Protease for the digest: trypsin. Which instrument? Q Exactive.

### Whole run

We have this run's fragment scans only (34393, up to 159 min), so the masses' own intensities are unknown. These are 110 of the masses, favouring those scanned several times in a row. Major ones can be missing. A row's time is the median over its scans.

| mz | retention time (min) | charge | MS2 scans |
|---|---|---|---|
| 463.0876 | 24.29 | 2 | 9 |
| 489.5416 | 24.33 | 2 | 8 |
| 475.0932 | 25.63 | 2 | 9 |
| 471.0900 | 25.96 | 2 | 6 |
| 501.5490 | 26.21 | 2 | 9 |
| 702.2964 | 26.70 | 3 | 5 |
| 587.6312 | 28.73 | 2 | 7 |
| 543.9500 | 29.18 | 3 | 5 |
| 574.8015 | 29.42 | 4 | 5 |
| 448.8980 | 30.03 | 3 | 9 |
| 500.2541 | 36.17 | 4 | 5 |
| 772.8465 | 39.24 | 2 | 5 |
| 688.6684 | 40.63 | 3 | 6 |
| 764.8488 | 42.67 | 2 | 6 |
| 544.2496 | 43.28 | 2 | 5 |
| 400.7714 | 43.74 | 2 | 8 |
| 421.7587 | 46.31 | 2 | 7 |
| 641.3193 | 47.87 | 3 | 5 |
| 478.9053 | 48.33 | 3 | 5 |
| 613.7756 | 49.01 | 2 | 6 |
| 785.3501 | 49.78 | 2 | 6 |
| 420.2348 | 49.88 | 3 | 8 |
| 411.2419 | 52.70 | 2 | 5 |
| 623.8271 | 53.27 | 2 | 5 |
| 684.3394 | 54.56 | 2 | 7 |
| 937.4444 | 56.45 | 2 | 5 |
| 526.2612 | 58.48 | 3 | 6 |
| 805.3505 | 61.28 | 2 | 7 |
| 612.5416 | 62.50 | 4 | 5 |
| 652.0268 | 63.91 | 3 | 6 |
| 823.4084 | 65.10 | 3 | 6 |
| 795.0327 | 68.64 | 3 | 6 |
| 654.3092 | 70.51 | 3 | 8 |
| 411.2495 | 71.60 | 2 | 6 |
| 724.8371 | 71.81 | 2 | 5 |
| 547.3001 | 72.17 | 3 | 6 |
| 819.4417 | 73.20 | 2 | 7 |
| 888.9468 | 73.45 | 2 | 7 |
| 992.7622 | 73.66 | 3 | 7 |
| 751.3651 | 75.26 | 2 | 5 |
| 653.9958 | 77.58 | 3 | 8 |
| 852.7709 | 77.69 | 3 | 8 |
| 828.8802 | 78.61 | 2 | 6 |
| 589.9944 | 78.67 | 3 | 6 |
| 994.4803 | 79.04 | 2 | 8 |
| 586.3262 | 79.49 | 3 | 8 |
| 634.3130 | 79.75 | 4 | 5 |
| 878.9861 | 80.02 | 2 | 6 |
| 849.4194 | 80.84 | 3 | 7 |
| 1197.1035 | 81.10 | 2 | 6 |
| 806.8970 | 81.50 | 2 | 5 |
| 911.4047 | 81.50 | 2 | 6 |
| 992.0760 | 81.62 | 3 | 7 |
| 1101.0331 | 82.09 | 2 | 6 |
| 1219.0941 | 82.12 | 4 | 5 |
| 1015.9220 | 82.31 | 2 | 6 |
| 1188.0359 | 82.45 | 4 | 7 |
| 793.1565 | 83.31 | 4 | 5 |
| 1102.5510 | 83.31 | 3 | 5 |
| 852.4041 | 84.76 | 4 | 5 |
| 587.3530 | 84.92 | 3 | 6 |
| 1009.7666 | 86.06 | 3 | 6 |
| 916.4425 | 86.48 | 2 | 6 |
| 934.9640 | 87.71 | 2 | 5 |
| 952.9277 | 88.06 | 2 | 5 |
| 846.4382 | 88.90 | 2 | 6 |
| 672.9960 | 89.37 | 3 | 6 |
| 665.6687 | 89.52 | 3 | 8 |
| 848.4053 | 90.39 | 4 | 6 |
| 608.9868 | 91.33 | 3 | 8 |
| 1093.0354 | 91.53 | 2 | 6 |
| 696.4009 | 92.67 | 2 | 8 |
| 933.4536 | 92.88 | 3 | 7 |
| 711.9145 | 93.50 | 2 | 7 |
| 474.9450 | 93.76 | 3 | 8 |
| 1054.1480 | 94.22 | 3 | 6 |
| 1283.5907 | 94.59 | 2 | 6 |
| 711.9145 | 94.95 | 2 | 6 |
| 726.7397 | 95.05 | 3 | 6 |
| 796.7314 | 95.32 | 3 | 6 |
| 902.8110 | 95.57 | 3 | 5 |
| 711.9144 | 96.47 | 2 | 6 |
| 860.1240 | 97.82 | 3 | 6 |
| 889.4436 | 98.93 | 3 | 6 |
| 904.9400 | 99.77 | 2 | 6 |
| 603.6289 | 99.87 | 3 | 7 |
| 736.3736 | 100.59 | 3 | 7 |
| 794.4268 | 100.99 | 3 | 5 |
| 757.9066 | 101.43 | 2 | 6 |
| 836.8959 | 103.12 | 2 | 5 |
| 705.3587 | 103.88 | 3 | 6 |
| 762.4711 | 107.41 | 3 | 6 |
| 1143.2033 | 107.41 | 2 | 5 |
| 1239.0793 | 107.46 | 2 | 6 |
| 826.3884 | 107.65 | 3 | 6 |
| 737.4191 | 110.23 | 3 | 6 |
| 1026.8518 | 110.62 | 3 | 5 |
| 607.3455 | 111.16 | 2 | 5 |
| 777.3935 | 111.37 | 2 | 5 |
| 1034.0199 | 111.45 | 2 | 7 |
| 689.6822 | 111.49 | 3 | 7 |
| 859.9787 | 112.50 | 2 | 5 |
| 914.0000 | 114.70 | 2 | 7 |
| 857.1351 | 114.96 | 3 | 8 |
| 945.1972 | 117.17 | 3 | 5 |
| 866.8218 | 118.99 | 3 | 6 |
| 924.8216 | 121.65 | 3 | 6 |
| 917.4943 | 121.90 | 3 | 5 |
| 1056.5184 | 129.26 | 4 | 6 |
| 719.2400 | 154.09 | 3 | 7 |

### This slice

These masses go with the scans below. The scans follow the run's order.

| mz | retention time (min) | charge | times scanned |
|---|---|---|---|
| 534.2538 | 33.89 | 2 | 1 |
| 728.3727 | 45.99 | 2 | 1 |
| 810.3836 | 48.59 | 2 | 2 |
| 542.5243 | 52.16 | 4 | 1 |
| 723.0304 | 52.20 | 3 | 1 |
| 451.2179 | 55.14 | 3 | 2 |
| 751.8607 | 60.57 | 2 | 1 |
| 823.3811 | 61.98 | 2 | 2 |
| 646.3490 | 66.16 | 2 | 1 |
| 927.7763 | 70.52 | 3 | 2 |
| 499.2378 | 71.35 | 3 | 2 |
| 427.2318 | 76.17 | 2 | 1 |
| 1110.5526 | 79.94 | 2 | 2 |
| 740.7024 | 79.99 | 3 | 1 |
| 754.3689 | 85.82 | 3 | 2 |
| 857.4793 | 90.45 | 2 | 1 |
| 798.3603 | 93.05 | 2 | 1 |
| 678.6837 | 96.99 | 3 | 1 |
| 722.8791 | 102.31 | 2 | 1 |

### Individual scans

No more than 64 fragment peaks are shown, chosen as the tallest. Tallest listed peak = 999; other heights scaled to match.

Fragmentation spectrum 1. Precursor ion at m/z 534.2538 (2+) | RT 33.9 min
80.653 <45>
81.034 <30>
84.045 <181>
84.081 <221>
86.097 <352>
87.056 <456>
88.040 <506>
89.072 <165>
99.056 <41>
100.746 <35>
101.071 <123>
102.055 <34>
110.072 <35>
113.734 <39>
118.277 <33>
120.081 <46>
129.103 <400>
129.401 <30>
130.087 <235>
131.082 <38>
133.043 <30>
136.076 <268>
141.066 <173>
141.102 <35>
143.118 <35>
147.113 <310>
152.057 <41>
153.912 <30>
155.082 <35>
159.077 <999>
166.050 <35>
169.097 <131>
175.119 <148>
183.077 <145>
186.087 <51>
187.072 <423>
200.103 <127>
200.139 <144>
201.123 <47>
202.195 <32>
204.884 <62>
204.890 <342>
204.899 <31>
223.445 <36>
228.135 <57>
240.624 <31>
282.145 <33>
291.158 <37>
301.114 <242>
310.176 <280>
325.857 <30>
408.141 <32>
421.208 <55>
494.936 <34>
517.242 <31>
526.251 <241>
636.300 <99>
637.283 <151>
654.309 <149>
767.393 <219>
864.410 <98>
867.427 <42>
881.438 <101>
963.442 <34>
Proposed peptides: {"DANLQSEYK": "firm, 99%"}
Fragment assignments:
  159.077 a2
  88.040 a1
  87.056 imm N
  187.072 b2
  129.103 y1-18
  86.097 imm L/I
  147.113 y1
  310.176 y2
  136.076 imm Y
  301.114 b3
  526.251 y4
  130.087 y1-17
  84.081 imm K-17
  767.393 y6
  84.045 imm E-18
  637.283 y5-17
  654.309 y5
  200.139 int(NL-28)
  101.071 imm Q
  881.438 y7
  636.300 y5-18
  864.410 y7-17
  228.135 int(NL)
  421.208 y3-18
  186.087 int(AN)
  102.055 imm E

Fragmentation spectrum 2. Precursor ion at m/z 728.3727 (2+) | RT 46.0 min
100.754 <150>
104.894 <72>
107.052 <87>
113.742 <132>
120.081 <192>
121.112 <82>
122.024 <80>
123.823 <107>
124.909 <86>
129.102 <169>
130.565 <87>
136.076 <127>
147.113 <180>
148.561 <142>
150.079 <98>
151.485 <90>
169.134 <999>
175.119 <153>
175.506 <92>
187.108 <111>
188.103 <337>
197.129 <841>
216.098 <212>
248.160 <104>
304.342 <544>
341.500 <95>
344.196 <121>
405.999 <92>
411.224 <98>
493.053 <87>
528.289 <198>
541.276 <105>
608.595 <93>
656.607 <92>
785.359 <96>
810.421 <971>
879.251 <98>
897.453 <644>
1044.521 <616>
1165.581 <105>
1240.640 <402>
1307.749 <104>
Proposed peptides: {"NTPVFSPANPQQR": "firm, 99%"}
Fragment assignments:
  169.134 int(PV-28)
  810.421 y7
  197.129 int(PV)
  897.453 y8
  1044.521 y9
  1240.640 y11
  188.103 a2
  216.098 b2
  528.289 y4
  120.081 imm F
  175.119 y1
  344.196 int(PVF)
  541.276 b5-18

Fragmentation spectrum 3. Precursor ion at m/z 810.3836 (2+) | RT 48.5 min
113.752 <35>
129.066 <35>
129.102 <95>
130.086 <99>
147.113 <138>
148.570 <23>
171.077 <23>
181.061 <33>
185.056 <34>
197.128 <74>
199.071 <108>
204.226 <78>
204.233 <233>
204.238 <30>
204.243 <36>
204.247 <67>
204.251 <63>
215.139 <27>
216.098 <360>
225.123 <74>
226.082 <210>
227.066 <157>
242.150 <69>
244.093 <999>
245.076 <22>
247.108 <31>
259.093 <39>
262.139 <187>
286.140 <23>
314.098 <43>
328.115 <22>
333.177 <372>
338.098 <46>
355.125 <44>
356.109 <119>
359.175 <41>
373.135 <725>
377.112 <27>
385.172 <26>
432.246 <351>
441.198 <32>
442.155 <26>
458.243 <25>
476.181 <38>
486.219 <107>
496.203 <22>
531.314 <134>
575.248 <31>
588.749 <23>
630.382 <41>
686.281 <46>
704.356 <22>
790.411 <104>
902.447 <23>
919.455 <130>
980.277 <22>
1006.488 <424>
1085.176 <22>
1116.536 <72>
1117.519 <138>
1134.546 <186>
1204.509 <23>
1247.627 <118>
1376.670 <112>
Proposed peptides: {"NEELQSEC(cam)VVVADK": "firm, 99%"}
Fragment assignments:
  244.093 b2
  373.135 b3
  1006.488 y9
  333.177 y3
  216.098 a2
  432.246 y4
  226.082 b2-18
  262.139 y2
  1134.546 y10
  227.066 b2-17
  147.113 y1
  1117.519 y10-17
  531.314 y5
  919.455 y8
  356.109 b3-17
  1247.627 y11
  1376.670 y12
  486.219 b4
  790.411 y7
  130.086 y1-17
  129.102 y1-18
  1116.536 y10-18
  242.150 int(LQ)
  355.125 b3-18
  359.175 int(C(cam)VV)
  630.382 y6
  259.093 int(EE)
  476.181 int(SEC(cam)V)
  377.112 int(SEC(cam))
  458.243 int(C(cam)VVV)
  286.140 int(VAD)

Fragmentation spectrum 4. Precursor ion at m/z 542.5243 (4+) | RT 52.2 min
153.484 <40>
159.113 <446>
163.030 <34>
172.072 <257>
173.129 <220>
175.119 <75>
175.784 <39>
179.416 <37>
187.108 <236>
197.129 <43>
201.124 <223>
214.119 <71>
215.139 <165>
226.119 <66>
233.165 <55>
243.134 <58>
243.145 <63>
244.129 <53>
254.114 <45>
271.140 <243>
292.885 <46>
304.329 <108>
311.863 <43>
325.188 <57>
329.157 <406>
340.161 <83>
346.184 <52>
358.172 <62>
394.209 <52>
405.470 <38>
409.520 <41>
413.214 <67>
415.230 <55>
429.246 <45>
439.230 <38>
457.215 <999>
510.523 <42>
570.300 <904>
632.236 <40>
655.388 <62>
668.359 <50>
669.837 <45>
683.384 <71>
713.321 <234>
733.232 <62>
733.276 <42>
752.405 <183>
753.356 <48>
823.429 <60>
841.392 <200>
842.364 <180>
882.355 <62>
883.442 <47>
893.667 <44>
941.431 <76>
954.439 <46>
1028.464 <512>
Proposed peptides: {"RGDQLLSVNGVSVEGENHEK": "good, 90%"}
Fragment assignments:
  457.215 b4
  570.300 b5
  1028.464 y9
  159.113 int(SV-28)
  329.157 b3
  172.072 int(NG)
  271.140 int(VNG)
  187.108 int(SV)
  713.321 y6
  201.124 int(LS)
  173.129 int(LS-28)
  752.405 b7-18
  842.364 y7
  941.431 y8
  214.119 int(VN)
  683.384 b6
  413.214 y3
  226.119 int(GVS-18)
  358.172 int(SVNG)
  655.388 a6
  244.129 int(GVS)

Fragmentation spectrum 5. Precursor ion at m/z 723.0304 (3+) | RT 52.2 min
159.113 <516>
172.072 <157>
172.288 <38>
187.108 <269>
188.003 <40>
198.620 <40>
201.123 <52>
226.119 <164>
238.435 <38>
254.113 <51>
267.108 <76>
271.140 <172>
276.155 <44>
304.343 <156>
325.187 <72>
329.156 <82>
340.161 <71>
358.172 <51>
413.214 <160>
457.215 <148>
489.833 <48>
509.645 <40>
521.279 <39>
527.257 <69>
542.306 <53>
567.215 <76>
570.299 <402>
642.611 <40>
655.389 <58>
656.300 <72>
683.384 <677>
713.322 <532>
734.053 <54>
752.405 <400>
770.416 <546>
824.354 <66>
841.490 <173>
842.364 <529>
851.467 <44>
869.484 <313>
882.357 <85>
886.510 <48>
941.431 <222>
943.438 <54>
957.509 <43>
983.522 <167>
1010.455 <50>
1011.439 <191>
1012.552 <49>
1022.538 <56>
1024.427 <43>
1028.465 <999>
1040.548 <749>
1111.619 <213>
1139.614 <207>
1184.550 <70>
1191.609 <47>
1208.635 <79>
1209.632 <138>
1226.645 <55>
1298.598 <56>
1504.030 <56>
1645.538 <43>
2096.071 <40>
The same neutral mass as scan 4, in a different charge state and at about the same time. Recurring here: scan 4's b4, b5, b6, y3, y6, y7, y8 and y9.
Proposed peptides: {"RGDQLLSVNGVSVEGENHEK": "firm, 99%"}
Fragment assignments:
  1028.465 y9
  1040.548 b10
  683.384 b6
  770.416 b7
  713.322 y6
  842.364 y7
  159.113 int(SV-28)
  570.299 b5
  752.405 b7-18
  869.484 b8
  187.108 int(SV)
  941.431 y8
  1111.619 a11
  1139.614 b11
  1011.439 y9-17
  841.490 a8
  271.140 int(VNG)
  983.522 b9
  413.214 y3
  172.072 int(NG)
  457.215 b4
  1209.632 b12-17
  329.156 b3
  1208.635 b12-18
  267.108 int(HE)
  656.300 y5
  1184.550 y11
  527.257 y4
  824.354 y7-18
  655.389 a6
  1298.598 y12
  1022.538 b10-18
  1226.645 b12
  542.306 a5
  201.123 int(LS)
  358.172 int(SVNG)
  1010.455 y9-18
  1012.552 a10
  276.155 y2
  851.467 b8-18

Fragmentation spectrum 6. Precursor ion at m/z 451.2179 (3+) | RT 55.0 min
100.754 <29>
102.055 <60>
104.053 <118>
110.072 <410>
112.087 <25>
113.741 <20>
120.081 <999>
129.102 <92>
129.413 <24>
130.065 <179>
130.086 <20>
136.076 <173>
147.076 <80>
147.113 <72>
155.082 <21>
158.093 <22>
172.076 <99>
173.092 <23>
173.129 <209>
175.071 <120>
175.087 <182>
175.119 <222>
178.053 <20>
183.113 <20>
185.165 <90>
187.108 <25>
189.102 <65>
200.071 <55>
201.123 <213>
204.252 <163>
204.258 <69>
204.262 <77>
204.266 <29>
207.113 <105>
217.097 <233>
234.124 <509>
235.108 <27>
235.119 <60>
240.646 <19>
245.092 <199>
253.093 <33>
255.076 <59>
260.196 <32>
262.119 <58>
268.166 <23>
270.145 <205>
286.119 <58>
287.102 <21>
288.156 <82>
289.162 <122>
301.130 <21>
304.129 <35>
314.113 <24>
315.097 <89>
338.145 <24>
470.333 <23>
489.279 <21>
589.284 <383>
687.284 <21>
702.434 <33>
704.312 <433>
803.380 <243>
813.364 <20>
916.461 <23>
Proposed peptides: {"NFSSLVDHYNR": "firm, 99%"}
Fragment assignments:
  120.081 imm F
  234.124 a2
  704.312 y5
  110.072 imm H
  589.284 y4
  803.380 y6
  217.097 int(FS-18)
  175.119 y1
  201.123 int(SL)
  173.129 int(SL-28)
  270.145 int(SSL-18)
  245.092 b2-17
  136.076 imm Y
  289.162 y2
  175.071 int(SS)
  207.113 int(FS-28)
  288.156 int(SSL)
  147.076 int(SS-28)
  262.119 b2
  253.093 int(DH)
  235.108 int(FS)
  112.087 imm R-17
  916.461 y7
  158.093 y1-17
  301.130 int(HY)
  687.284 y5-17
  183.113 int(SL-18)

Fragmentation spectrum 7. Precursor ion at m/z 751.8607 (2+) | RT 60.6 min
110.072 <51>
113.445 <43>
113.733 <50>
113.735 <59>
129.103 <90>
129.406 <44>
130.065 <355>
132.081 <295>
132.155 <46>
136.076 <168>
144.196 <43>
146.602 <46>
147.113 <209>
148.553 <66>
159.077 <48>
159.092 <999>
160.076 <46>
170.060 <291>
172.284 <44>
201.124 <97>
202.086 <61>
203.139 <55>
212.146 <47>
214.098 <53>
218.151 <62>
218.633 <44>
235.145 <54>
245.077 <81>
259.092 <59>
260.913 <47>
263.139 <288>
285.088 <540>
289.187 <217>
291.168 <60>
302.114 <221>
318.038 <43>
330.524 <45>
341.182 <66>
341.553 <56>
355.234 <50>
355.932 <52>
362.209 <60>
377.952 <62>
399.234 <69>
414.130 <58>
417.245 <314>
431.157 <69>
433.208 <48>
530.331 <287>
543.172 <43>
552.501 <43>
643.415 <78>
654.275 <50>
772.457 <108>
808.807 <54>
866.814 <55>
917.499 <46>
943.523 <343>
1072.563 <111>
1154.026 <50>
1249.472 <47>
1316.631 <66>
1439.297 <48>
Proposed peptides: {"WDEEGNEIIQAAK": "firm, 99%"}
Fragment assignments:
  159.092 imm W
  943.523 y9
  417.245 y4
  530.331 y5
  302.114 b2
  289.187 y3
  147.113 y1
  1072.563 y10
  772.457 y7
  201.124 y2-17
  129.103 y1-18
  245.077 int(DE)
  643.415 y6
  431.157 b3
  399.234 y4-18
  1316.631 y12
  218.151 y2
  259.092 int(EE)
  355.234 int(IIQ)

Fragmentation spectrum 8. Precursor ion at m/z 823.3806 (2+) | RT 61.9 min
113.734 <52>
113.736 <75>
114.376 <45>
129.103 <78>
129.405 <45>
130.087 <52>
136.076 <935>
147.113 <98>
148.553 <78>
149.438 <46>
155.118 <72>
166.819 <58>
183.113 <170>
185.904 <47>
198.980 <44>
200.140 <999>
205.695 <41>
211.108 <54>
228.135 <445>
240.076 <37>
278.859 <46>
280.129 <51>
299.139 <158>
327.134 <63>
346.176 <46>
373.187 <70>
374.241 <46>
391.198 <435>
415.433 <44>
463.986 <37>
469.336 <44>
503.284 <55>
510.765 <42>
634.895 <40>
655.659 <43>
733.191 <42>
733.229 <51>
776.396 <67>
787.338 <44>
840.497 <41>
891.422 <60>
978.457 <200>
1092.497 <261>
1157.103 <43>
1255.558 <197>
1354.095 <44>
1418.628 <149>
Proposed peptides: {"NLYYNSDC(cam)IENIK": "firm, 99%"}
Fragment assignments:
  200.140 a2
  136.076 imm Y
  228.135 b2
  391.198 b3
  1092.497 y9
  978.457 y8
  1255.558 y10
  299.139 int(YY-28)
  1418.628 y11
  147.113 y1
  129.103 y1-18
  373.187 b3-18
  776.396 y6
  327.134 int(YY)
  891.422 y7
  503.284 y4
  211.108 b2-17
  130.087 y1-17
  374.241 y3

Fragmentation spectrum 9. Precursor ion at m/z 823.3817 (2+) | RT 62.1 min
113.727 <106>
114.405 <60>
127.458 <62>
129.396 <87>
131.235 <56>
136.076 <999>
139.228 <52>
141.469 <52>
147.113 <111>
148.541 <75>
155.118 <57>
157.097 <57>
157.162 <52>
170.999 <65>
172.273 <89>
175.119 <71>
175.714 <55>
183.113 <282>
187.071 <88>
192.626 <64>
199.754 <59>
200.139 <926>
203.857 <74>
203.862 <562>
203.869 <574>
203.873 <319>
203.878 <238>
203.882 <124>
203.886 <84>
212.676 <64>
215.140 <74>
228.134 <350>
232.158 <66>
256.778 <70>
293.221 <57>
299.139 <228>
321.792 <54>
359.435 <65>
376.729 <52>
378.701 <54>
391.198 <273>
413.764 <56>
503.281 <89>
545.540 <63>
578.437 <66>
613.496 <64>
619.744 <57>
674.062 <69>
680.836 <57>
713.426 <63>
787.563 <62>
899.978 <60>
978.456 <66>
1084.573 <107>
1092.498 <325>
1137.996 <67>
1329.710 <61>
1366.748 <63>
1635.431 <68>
Same precursor as scan 8 and at about the same time. The peaks in common include that scan's b2, b3, y1, y4, y8 and y9.
Proposed peptides: {"NLYYNSDC(cam)IENIK": "firm, 99%"}
Fragment assignments:
  136.076 imm Y
  200.139 a2
  228.134 b2
  1092.498 y9
  391.198 b3
  147.113 y1
  503.281 y4
  978.456 y8

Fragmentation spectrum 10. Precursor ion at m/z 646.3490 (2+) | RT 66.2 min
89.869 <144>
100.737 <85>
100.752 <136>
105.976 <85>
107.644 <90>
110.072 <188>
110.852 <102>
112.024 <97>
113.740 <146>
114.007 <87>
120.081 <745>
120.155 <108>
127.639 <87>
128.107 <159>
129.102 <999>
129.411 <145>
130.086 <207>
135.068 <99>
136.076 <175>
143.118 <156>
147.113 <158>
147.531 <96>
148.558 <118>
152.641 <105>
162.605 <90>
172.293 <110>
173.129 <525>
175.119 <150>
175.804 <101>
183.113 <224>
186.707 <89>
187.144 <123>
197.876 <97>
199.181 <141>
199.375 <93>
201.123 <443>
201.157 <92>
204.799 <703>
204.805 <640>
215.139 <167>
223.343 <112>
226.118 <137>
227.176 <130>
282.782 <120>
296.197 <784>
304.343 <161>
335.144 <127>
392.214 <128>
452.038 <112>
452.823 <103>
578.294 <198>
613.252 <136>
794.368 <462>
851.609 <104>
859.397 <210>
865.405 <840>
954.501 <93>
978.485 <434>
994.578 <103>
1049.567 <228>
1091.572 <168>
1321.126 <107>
Proposed peptides: {"VTILASEWGSTK": "firm, 99%"}
Fragment assignments:
  129.102 y1-18
  865.405 y8
  296.197 b3-18
  173.129 a2
  794.368 y7
  201.123 b2
  978.485 y9
  183.113 b2-18
  130.086 y1-17
  578.294 y5
  1091.572 y10
  147.113 y1
  392.214 y4

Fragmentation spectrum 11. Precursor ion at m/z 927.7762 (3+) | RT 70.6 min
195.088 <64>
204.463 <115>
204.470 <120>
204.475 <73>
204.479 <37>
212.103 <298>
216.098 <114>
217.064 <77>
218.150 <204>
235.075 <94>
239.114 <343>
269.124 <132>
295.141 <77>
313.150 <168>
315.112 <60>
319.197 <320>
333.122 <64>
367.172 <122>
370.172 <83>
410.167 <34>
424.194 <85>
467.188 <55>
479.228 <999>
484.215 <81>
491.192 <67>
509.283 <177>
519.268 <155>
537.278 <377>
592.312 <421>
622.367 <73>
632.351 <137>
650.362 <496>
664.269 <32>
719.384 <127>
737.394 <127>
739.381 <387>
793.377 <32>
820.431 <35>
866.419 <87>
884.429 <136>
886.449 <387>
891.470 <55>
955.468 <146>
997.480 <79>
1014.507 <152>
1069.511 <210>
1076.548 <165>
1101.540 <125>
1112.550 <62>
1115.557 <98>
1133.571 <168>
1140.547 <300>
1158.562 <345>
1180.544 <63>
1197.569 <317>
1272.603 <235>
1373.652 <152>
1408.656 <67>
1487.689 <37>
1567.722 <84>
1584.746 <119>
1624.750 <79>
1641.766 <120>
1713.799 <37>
Proposed peptides: unidentified

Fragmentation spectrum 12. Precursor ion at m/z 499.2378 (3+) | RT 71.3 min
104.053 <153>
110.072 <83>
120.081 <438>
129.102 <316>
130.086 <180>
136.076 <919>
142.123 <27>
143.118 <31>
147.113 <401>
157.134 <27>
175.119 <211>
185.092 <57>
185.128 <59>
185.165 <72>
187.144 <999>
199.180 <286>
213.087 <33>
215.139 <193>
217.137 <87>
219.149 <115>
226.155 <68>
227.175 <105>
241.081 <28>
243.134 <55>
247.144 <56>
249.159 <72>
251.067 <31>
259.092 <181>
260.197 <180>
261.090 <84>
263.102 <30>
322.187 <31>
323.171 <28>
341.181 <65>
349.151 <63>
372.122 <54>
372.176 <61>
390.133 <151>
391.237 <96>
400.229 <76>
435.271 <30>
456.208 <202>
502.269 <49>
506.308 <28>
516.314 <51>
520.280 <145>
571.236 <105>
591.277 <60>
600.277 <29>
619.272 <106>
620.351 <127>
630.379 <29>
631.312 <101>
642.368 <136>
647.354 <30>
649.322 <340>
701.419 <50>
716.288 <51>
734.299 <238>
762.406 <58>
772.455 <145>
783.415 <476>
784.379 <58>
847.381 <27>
Proposed peptides: {"DPKDDYLEEMIK": "firm, 99%"}
Fragment assignments:
  136.076 imm Y
  147.113 y1
  649.322 y5
  129.102 y1-18
  734.299 b6
  456.208 b4
  130.086 y1-17
  260.197 y2
  104.053 imm M
  390.133 int(EEM)
  520.280 y4
  619.272 int(PKDDY)
  571.236 b5
  631.312 y5-18
  391.237 y3
  341.181 b3
  372.176 int(LEE)
  762.406 y6
  185.092 a2
  372.122 int(EEM-18)
  716.288 b6-18
  502.269 y4-18
  213.087 b2
  323.171 b3-18
  847.381 b7

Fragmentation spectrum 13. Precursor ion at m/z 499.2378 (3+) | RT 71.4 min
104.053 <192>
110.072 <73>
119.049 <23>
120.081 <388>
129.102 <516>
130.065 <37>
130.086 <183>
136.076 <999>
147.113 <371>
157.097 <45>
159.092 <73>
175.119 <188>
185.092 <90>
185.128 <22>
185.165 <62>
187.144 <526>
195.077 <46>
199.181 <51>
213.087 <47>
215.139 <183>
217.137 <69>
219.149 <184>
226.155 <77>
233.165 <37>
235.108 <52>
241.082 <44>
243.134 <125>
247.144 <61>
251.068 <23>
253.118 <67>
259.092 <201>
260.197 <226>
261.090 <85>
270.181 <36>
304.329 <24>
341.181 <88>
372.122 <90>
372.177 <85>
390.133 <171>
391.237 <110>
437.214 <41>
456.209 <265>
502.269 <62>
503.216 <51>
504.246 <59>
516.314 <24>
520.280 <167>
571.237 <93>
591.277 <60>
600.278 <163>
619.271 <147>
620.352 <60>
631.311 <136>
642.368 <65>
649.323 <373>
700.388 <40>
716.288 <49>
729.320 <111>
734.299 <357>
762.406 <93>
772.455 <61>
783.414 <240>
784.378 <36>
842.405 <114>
Same precursor as scan 12 and at about the same time. Shared peaks include scan 12's b5, b6, y1, y2, y3, y4, y5 and y6.
Proposed peptides: {"DPKDDYLEEMIK": "firm, 99%"}
Fragment assignments:
  136.076 imm Y
  129.102 y1-18
  649.323 y5
  147.113 y1
  734.299 b6
  456.209 b4
  260.197 y2
  259.092 int(EE)
  104.053 imm M
  215.139 int(LE-28)
  130.086 y1-17
  390.133 int(EEM)
  520.280 y4
  619.271 int(PKDDY)
  631.311 y5-18
  243.134 int(LE)
  391.237 y3
  571.237 b5
  762.406 y6
  185.092 a2
  372.122 int(EEM-18)
  341.181 b3
  261.090 int(EM)
  372.177 int(LEE)
  226.155 int(PK)
  502.269 y4-18
  503.216 int(LEEM)
  716.288 b6-18
  213.087 b2
  195.077 b2-18
  241.082 int(EE-18)

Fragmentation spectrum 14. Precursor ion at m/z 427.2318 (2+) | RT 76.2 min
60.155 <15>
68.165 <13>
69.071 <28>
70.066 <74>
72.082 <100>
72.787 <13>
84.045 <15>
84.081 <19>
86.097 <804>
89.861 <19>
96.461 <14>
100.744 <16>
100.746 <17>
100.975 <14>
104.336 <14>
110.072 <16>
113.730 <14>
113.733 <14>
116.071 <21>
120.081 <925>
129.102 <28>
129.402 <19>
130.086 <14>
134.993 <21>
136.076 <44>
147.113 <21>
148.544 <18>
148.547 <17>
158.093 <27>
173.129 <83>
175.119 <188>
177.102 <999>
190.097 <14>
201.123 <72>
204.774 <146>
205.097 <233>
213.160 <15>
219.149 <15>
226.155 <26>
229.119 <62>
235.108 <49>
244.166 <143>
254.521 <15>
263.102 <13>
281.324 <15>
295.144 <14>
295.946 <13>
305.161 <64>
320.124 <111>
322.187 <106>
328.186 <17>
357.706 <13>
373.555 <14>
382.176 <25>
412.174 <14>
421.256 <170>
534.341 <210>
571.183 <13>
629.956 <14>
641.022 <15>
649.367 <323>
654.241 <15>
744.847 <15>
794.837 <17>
Proposed peptides: {"GFDLVFR": "good, 95%"}
Fragment assignments:
  177.102 a2
  120.081 imm F
  86.097 imm L/I
  649.367 y5
  205.097 b2
  534.341 y4
  175.119 y1
  421.256 y3
  320.124 b3
  322.187 y2
  72.082 imm V
  201.123 int(DL-28)
  305.161 y2-17
  229.119 int(DL)
  235.108 int(FD-28)
  158.093 y1-17
  328.186 int(DLV)
  213.160 int(LV)
  263.102 int(FD)

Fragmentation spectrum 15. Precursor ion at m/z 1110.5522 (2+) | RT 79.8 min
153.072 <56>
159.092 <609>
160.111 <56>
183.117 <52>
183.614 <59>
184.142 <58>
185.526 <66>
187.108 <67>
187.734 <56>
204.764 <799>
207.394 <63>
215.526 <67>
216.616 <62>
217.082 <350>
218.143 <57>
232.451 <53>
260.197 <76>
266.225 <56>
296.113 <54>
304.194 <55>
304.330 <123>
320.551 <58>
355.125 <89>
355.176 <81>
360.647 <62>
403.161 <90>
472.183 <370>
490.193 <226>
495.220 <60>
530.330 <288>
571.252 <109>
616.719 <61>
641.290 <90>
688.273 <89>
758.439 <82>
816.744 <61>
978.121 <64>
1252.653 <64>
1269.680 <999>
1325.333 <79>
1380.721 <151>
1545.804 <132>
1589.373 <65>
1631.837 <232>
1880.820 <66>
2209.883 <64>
Proposed peptides: {"SEWSVSFQPSGGNVEVNGVLK": "good, 90%"}
Fragment assignments:
  1269.680 y13
  159.092 imm W
  472.183 b4-18
  217.082 b2
  530.330 y5
  1631.837 y16
  490.193 b4
  1380.721 y14-17
  571.252 b5-18
  403.161 b3
  758.439 y7
  260.197 y2
  187.108 int(SV)
  1252.653 y13-17

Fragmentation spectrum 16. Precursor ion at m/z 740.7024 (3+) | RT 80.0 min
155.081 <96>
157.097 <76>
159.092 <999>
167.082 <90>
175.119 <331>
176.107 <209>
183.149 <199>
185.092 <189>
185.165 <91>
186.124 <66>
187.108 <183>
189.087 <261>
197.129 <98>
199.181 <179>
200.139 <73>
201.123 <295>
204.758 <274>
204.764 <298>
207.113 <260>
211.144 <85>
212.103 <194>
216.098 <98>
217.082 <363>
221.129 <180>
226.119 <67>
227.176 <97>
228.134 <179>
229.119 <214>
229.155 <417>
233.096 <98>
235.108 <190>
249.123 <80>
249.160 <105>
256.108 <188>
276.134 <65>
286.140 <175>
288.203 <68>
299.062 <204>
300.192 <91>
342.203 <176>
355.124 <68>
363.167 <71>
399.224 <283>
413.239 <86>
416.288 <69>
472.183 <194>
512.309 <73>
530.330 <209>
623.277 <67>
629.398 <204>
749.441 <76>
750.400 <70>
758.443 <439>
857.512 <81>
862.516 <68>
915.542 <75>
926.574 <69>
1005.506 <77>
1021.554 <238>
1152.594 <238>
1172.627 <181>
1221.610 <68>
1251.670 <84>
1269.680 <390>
Same neutral mass as scan 15, in a different charge state and at about the same time. Shared peaks include that scan's b2, y5, y7 and y13.
Proposed peptides: {"SEWSVSFQPSGGNVEVNGVLK": "good, 90%"}
Fragment assignments:
  159.092 imm W
  758.443 y7
  1269.680 y13
  217.082 b2
  189.087 a2
  530.330 y5
  629.398 y6
  472.183 b4-18
  1172.627 y12
  1251.670 y13-18
  857.512 y8
  363.167 int(SFQ)
  416.288 y4

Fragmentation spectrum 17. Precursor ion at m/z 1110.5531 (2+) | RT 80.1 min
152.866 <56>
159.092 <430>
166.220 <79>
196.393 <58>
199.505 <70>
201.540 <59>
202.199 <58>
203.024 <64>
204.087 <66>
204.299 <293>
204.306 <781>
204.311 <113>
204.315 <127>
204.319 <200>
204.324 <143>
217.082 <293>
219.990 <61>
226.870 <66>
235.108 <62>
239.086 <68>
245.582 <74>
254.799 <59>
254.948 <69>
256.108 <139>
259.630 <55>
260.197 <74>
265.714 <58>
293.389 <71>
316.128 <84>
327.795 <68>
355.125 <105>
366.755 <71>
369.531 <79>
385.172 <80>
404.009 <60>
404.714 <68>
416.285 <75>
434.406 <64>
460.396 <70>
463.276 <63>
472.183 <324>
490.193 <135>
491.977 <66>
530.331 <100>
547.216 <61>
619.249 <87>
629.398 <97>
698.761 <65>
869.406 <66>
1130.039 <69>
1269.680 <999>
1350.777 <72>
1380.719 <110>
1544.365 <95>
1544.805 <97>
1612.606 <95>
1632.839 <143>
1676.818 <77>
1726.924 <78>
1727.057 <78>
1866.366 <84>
Same precursor as scan 15 and at about the same time. Shared peaks include scan 15's b2, b4, y2, y5 and y13.
Proposed peptides: {"SEWSVSFQPSGGNVEVNGVLK": "good, 90%"}
Fragment assignments:
  1269.680 y13
  159.092 imm W
  472.183 b4-18
  217.082 b2
  490.193 b4
  1380.719 y14-17
  530.331 y5
  629.398 y6
  1544.805 y15
  316.128 int(SGGN)
  416.285 y4
  260.197 y2

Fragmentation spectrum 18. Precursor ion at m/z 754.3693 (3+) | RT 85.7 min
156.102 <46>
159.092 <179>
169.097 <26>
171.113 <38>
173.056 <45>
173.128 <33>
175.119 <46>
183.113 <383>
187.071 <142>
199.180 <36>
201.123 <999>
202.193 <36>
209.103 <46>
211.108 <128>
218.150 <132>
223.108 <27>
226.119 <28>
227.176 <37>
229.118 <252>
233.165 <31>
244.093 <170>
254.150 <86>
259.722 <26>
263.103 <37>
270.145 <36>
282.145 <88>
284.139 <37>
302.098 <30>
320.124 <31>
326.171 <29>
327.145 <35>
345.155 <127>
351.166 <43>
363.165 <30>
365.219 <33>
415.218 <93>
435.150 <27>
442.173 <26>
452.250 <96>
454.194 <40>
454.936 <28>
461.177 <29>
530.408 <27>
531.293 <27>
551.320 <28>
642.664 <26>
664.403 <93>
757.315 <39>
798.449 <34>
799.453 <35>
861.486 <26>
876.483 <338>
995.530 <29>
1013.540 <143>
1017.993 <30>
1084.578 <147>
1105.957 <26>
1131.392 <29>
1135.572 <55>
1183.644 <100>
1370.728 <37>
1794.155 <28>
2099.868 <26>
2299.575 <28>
Proposed peptides: {"EVADGFDGTWVAHPDLVSFAK": "firm, 99%"}
Fragment assignments:
  201.123 a2
  183.113 y3^2+
  876.483 y8
  229.118 b2
  159.092 imm W
  244.093 int(ADG)
  1084.578 y10
  1013.540 y9
  187.071 int(AD)
  218.150 y2
  211.108 b2-18
  345.155 int(GTW)
  1183.644 y11
  452.250 y4
  415.218 int(DLVS)
  664.403 y6
  282.145 b3-18
  209.103 int(AH)
  173.056 int(DG)
  454.194 b5-18
  171.113 int(VA)
  263.103 int(FD)
  327.145 int(GTW-18)
  365.219 y3
  320.124 int(DGF)
  326.171 int(PDL)
  995.530 y9-18
  551.320 y5
  435.150 int(DGFD)

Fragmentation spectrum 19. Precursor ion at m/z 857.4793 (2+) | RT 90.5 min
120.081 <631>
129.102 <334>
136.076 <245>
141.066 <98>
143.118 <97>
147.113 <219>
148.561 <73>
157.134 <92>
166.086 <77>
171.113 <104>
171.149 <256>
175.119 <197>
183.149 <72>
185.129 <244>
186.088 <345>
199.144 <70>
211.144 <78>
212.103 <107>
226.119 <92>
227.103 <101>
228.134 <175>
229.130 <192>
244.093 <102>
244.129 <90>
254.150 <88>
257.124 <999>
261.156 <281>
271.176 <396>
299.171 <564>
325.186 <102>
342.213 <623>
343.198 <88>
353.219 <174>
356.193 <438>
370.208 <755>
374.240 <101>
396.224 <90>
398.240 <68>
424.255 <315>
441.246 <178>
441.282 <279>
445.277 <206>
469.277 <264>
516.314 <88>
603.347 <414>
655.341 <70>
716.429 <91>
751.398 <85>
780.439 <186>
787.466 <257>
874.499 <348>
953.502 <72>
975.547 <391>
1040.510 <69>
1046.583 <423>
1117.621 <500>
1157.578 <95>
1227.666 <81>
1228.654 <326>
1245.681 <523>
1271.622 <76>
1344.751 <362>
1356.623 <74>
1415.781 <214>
Proposed peptides: {"GGAIAVQAATSALSAALNK": "firm, 99%"}
Fragment assignments:
  370.208 b5
  342.213 a5
  299.171 b4
  1245.681 y13
  1117.621 y12
  1046.583 y11
  603.347 y6
  271.176 a4
  975.547 y10
  1344.751 y14
  874.499 y9
  186.088 b3
  129.102 y1-18
  1228.654 y13-17
  261.156 y2
  441.282 a6
  469.277 b6
  787.466 y8
  185.129 int(AI)
  147.113 y1
  1415.781 y15
  445.277 y4
  228.134 int(VQ)
  171.113 int(AV)
  374.240 y3
  143.118 int(AV-28)
  157.134 int(AI-28)
  716.429 y7
  244.129 y2-17
  516.314 y5
  343.198 int(ALSA)
  1227.666 y13-18

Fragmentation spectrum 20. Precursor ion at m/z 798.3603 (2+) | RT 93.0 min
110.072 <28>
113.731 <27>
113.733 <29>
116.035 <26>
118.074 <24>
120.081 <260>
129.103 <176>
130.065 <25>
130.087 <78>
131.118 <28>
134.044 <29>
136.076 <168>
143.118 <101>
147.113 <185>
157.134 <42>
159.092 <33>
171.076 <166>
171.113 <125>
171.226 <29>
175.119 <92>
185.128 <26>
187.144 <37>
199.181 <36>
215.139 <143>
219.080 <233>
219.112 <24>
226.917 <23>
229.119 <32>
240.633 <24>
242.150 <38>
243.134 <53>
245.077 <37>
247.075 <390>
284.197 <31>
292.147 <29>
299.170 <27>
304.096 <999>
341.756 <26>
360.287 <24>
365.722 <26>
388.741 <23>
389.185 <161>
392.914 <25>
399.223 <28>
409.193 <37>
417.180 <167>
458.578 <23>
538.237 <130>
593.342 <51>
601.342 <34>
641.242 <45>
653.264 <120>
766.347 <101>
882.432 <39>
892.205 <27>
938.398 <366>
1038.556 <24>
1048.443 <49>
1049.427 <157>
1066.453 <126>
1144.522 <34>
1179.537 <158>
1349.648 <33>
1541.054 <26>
Proposed peptides: {"DMGLLQGDIDEMMK": "firm, 99%"}
Fragment assignments:
  304.096 b3
  247.075 b2
  938.398 y8
  219.080 a2
  147.113 y1
  129.103 y1-18
  417.180 b4
  389.185 a4
  1179.537 y10
  1049.427 y9-17
  538.237 y4
  1066.453 y9
  171.113 int(GL)
  653.264 y5
  143.118 int(GL-28)
  766.347 y6
  130.087 y1-17
  1048.443 y9-18
  242.150 int(LQ)
  409.193 y3
  245.077 int(DE)
  1349.648 y12
  229.119 int(DI)
  284.197 int(GLL)
  299.170 int(LQG)

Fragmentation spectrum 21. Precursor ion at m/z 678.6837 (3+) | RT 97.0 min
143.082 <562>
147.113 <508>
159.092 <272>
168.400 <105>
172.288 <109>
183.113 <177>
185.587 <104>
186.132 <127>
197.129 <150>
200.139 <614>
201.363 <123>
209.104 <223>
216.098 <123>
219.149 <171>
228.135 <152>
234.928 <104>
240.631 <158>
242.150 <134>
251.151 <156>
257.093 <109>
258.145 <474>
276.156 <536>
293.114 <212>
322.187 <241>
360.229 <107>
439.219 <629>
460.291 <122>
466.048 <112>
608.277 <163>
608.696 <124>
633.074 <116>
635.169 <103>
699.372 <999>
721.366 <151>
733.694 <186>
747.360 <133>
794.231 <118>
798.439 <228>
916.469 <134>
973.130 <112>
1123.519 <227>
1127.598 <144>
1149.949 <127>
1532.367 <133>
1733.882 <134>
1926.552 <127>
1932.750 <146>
Proposed peptides: {"AAEQAHLWSELVFLYEK": "firm, 99%"}
Fragment assignments:
  699.372 y5
  439.219 y3
  143.082 b2
  276.156 y2
  147.113 y1
  258.145 y2-18
  159.092 imm W
  322.187 int(AHL)
  798.439 y6
  1123.519 b10
  209.104 int(AH)
  293.114 int(YE)
  608.277 b6
  251.151 int(HL)
  721.366 b7
  1127.598 y9
  360.229 int(LVF)

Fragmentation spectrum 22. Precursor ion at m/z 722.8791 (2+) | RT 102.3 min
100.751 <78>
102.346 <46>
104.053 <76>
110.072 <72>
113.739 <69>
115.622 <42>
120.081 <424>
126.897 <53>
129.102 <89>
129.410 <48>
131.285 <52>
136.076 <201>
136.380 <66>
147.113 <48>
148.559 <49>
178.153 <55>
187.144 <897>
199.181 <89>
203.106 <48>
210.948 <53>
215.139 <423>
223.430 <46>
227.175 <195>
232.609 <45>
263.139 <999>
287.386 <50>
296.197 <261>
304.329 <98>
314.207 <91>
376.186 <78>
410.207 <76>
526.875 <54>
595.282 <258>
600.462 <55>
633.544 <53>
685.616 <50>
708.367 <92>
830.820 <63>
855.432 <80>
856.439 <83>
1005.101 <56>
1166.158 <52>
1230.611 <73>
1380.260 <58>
Proposed peptides: {"TLFDLFLGGNGYK": "fair, 80%"}
Fragment assignments:
  187.144 a2
  120.081 imm F
  215.139 b2
  595.282 y6
  136.076 imm Y
  708.367 y7
  129.102 y1-18
  856.439 y8 iso1
  855.432 y8
  376.186 int(LFD)
  1230.611 y11
  147.113 y1

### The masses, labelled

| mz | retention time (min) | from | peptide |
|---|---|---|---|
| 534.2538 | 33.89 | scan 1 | DANLQSEYK |
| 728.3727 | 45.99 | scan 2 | NTPVFSPANPQQR |
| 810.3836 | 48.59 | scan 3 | NEELQSEC(cam)VVVADK |
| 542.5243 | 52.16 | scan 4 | RGDQLLSVNGVSVEGENHEK |
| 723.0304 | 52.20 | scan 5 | RGDQLLSVNGVSVEGENHEK |
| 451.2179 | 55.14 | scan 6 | NFSSLVDHYNR |
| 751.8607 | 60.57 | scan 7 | WDEEGNEIIQAAK |
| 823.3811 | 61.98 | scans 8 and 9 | NLYYNSDC(cam)IENIK |
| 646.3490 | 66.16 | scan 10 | VTILASEWGSTK |
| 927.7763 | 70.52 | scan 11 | unassigned |
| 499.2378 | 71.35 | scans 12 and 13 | DPKDDYLEEMIK |
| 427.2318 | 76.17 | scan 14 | GFDLVFR |
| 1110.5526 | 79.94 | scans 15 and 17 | SEWSVSFQPSGGNVEVNGVLK |
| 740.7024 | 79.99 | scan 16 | SEWSVSFQPSGGNVEVNGVLK |
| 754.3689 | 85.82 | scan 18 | EVADGFDGTWVAHPDLVSFAK |
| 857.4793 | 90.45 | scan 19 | GGAIAVQAATSALSAALNK |
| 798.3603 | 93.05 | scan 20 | DMGLLQGDIDEMMK |
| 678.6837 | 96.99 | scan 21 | AAEQAHLWSELVFLYEK |
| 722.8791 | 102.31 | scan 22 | TLFDLFLGGNGYK (uncertain) |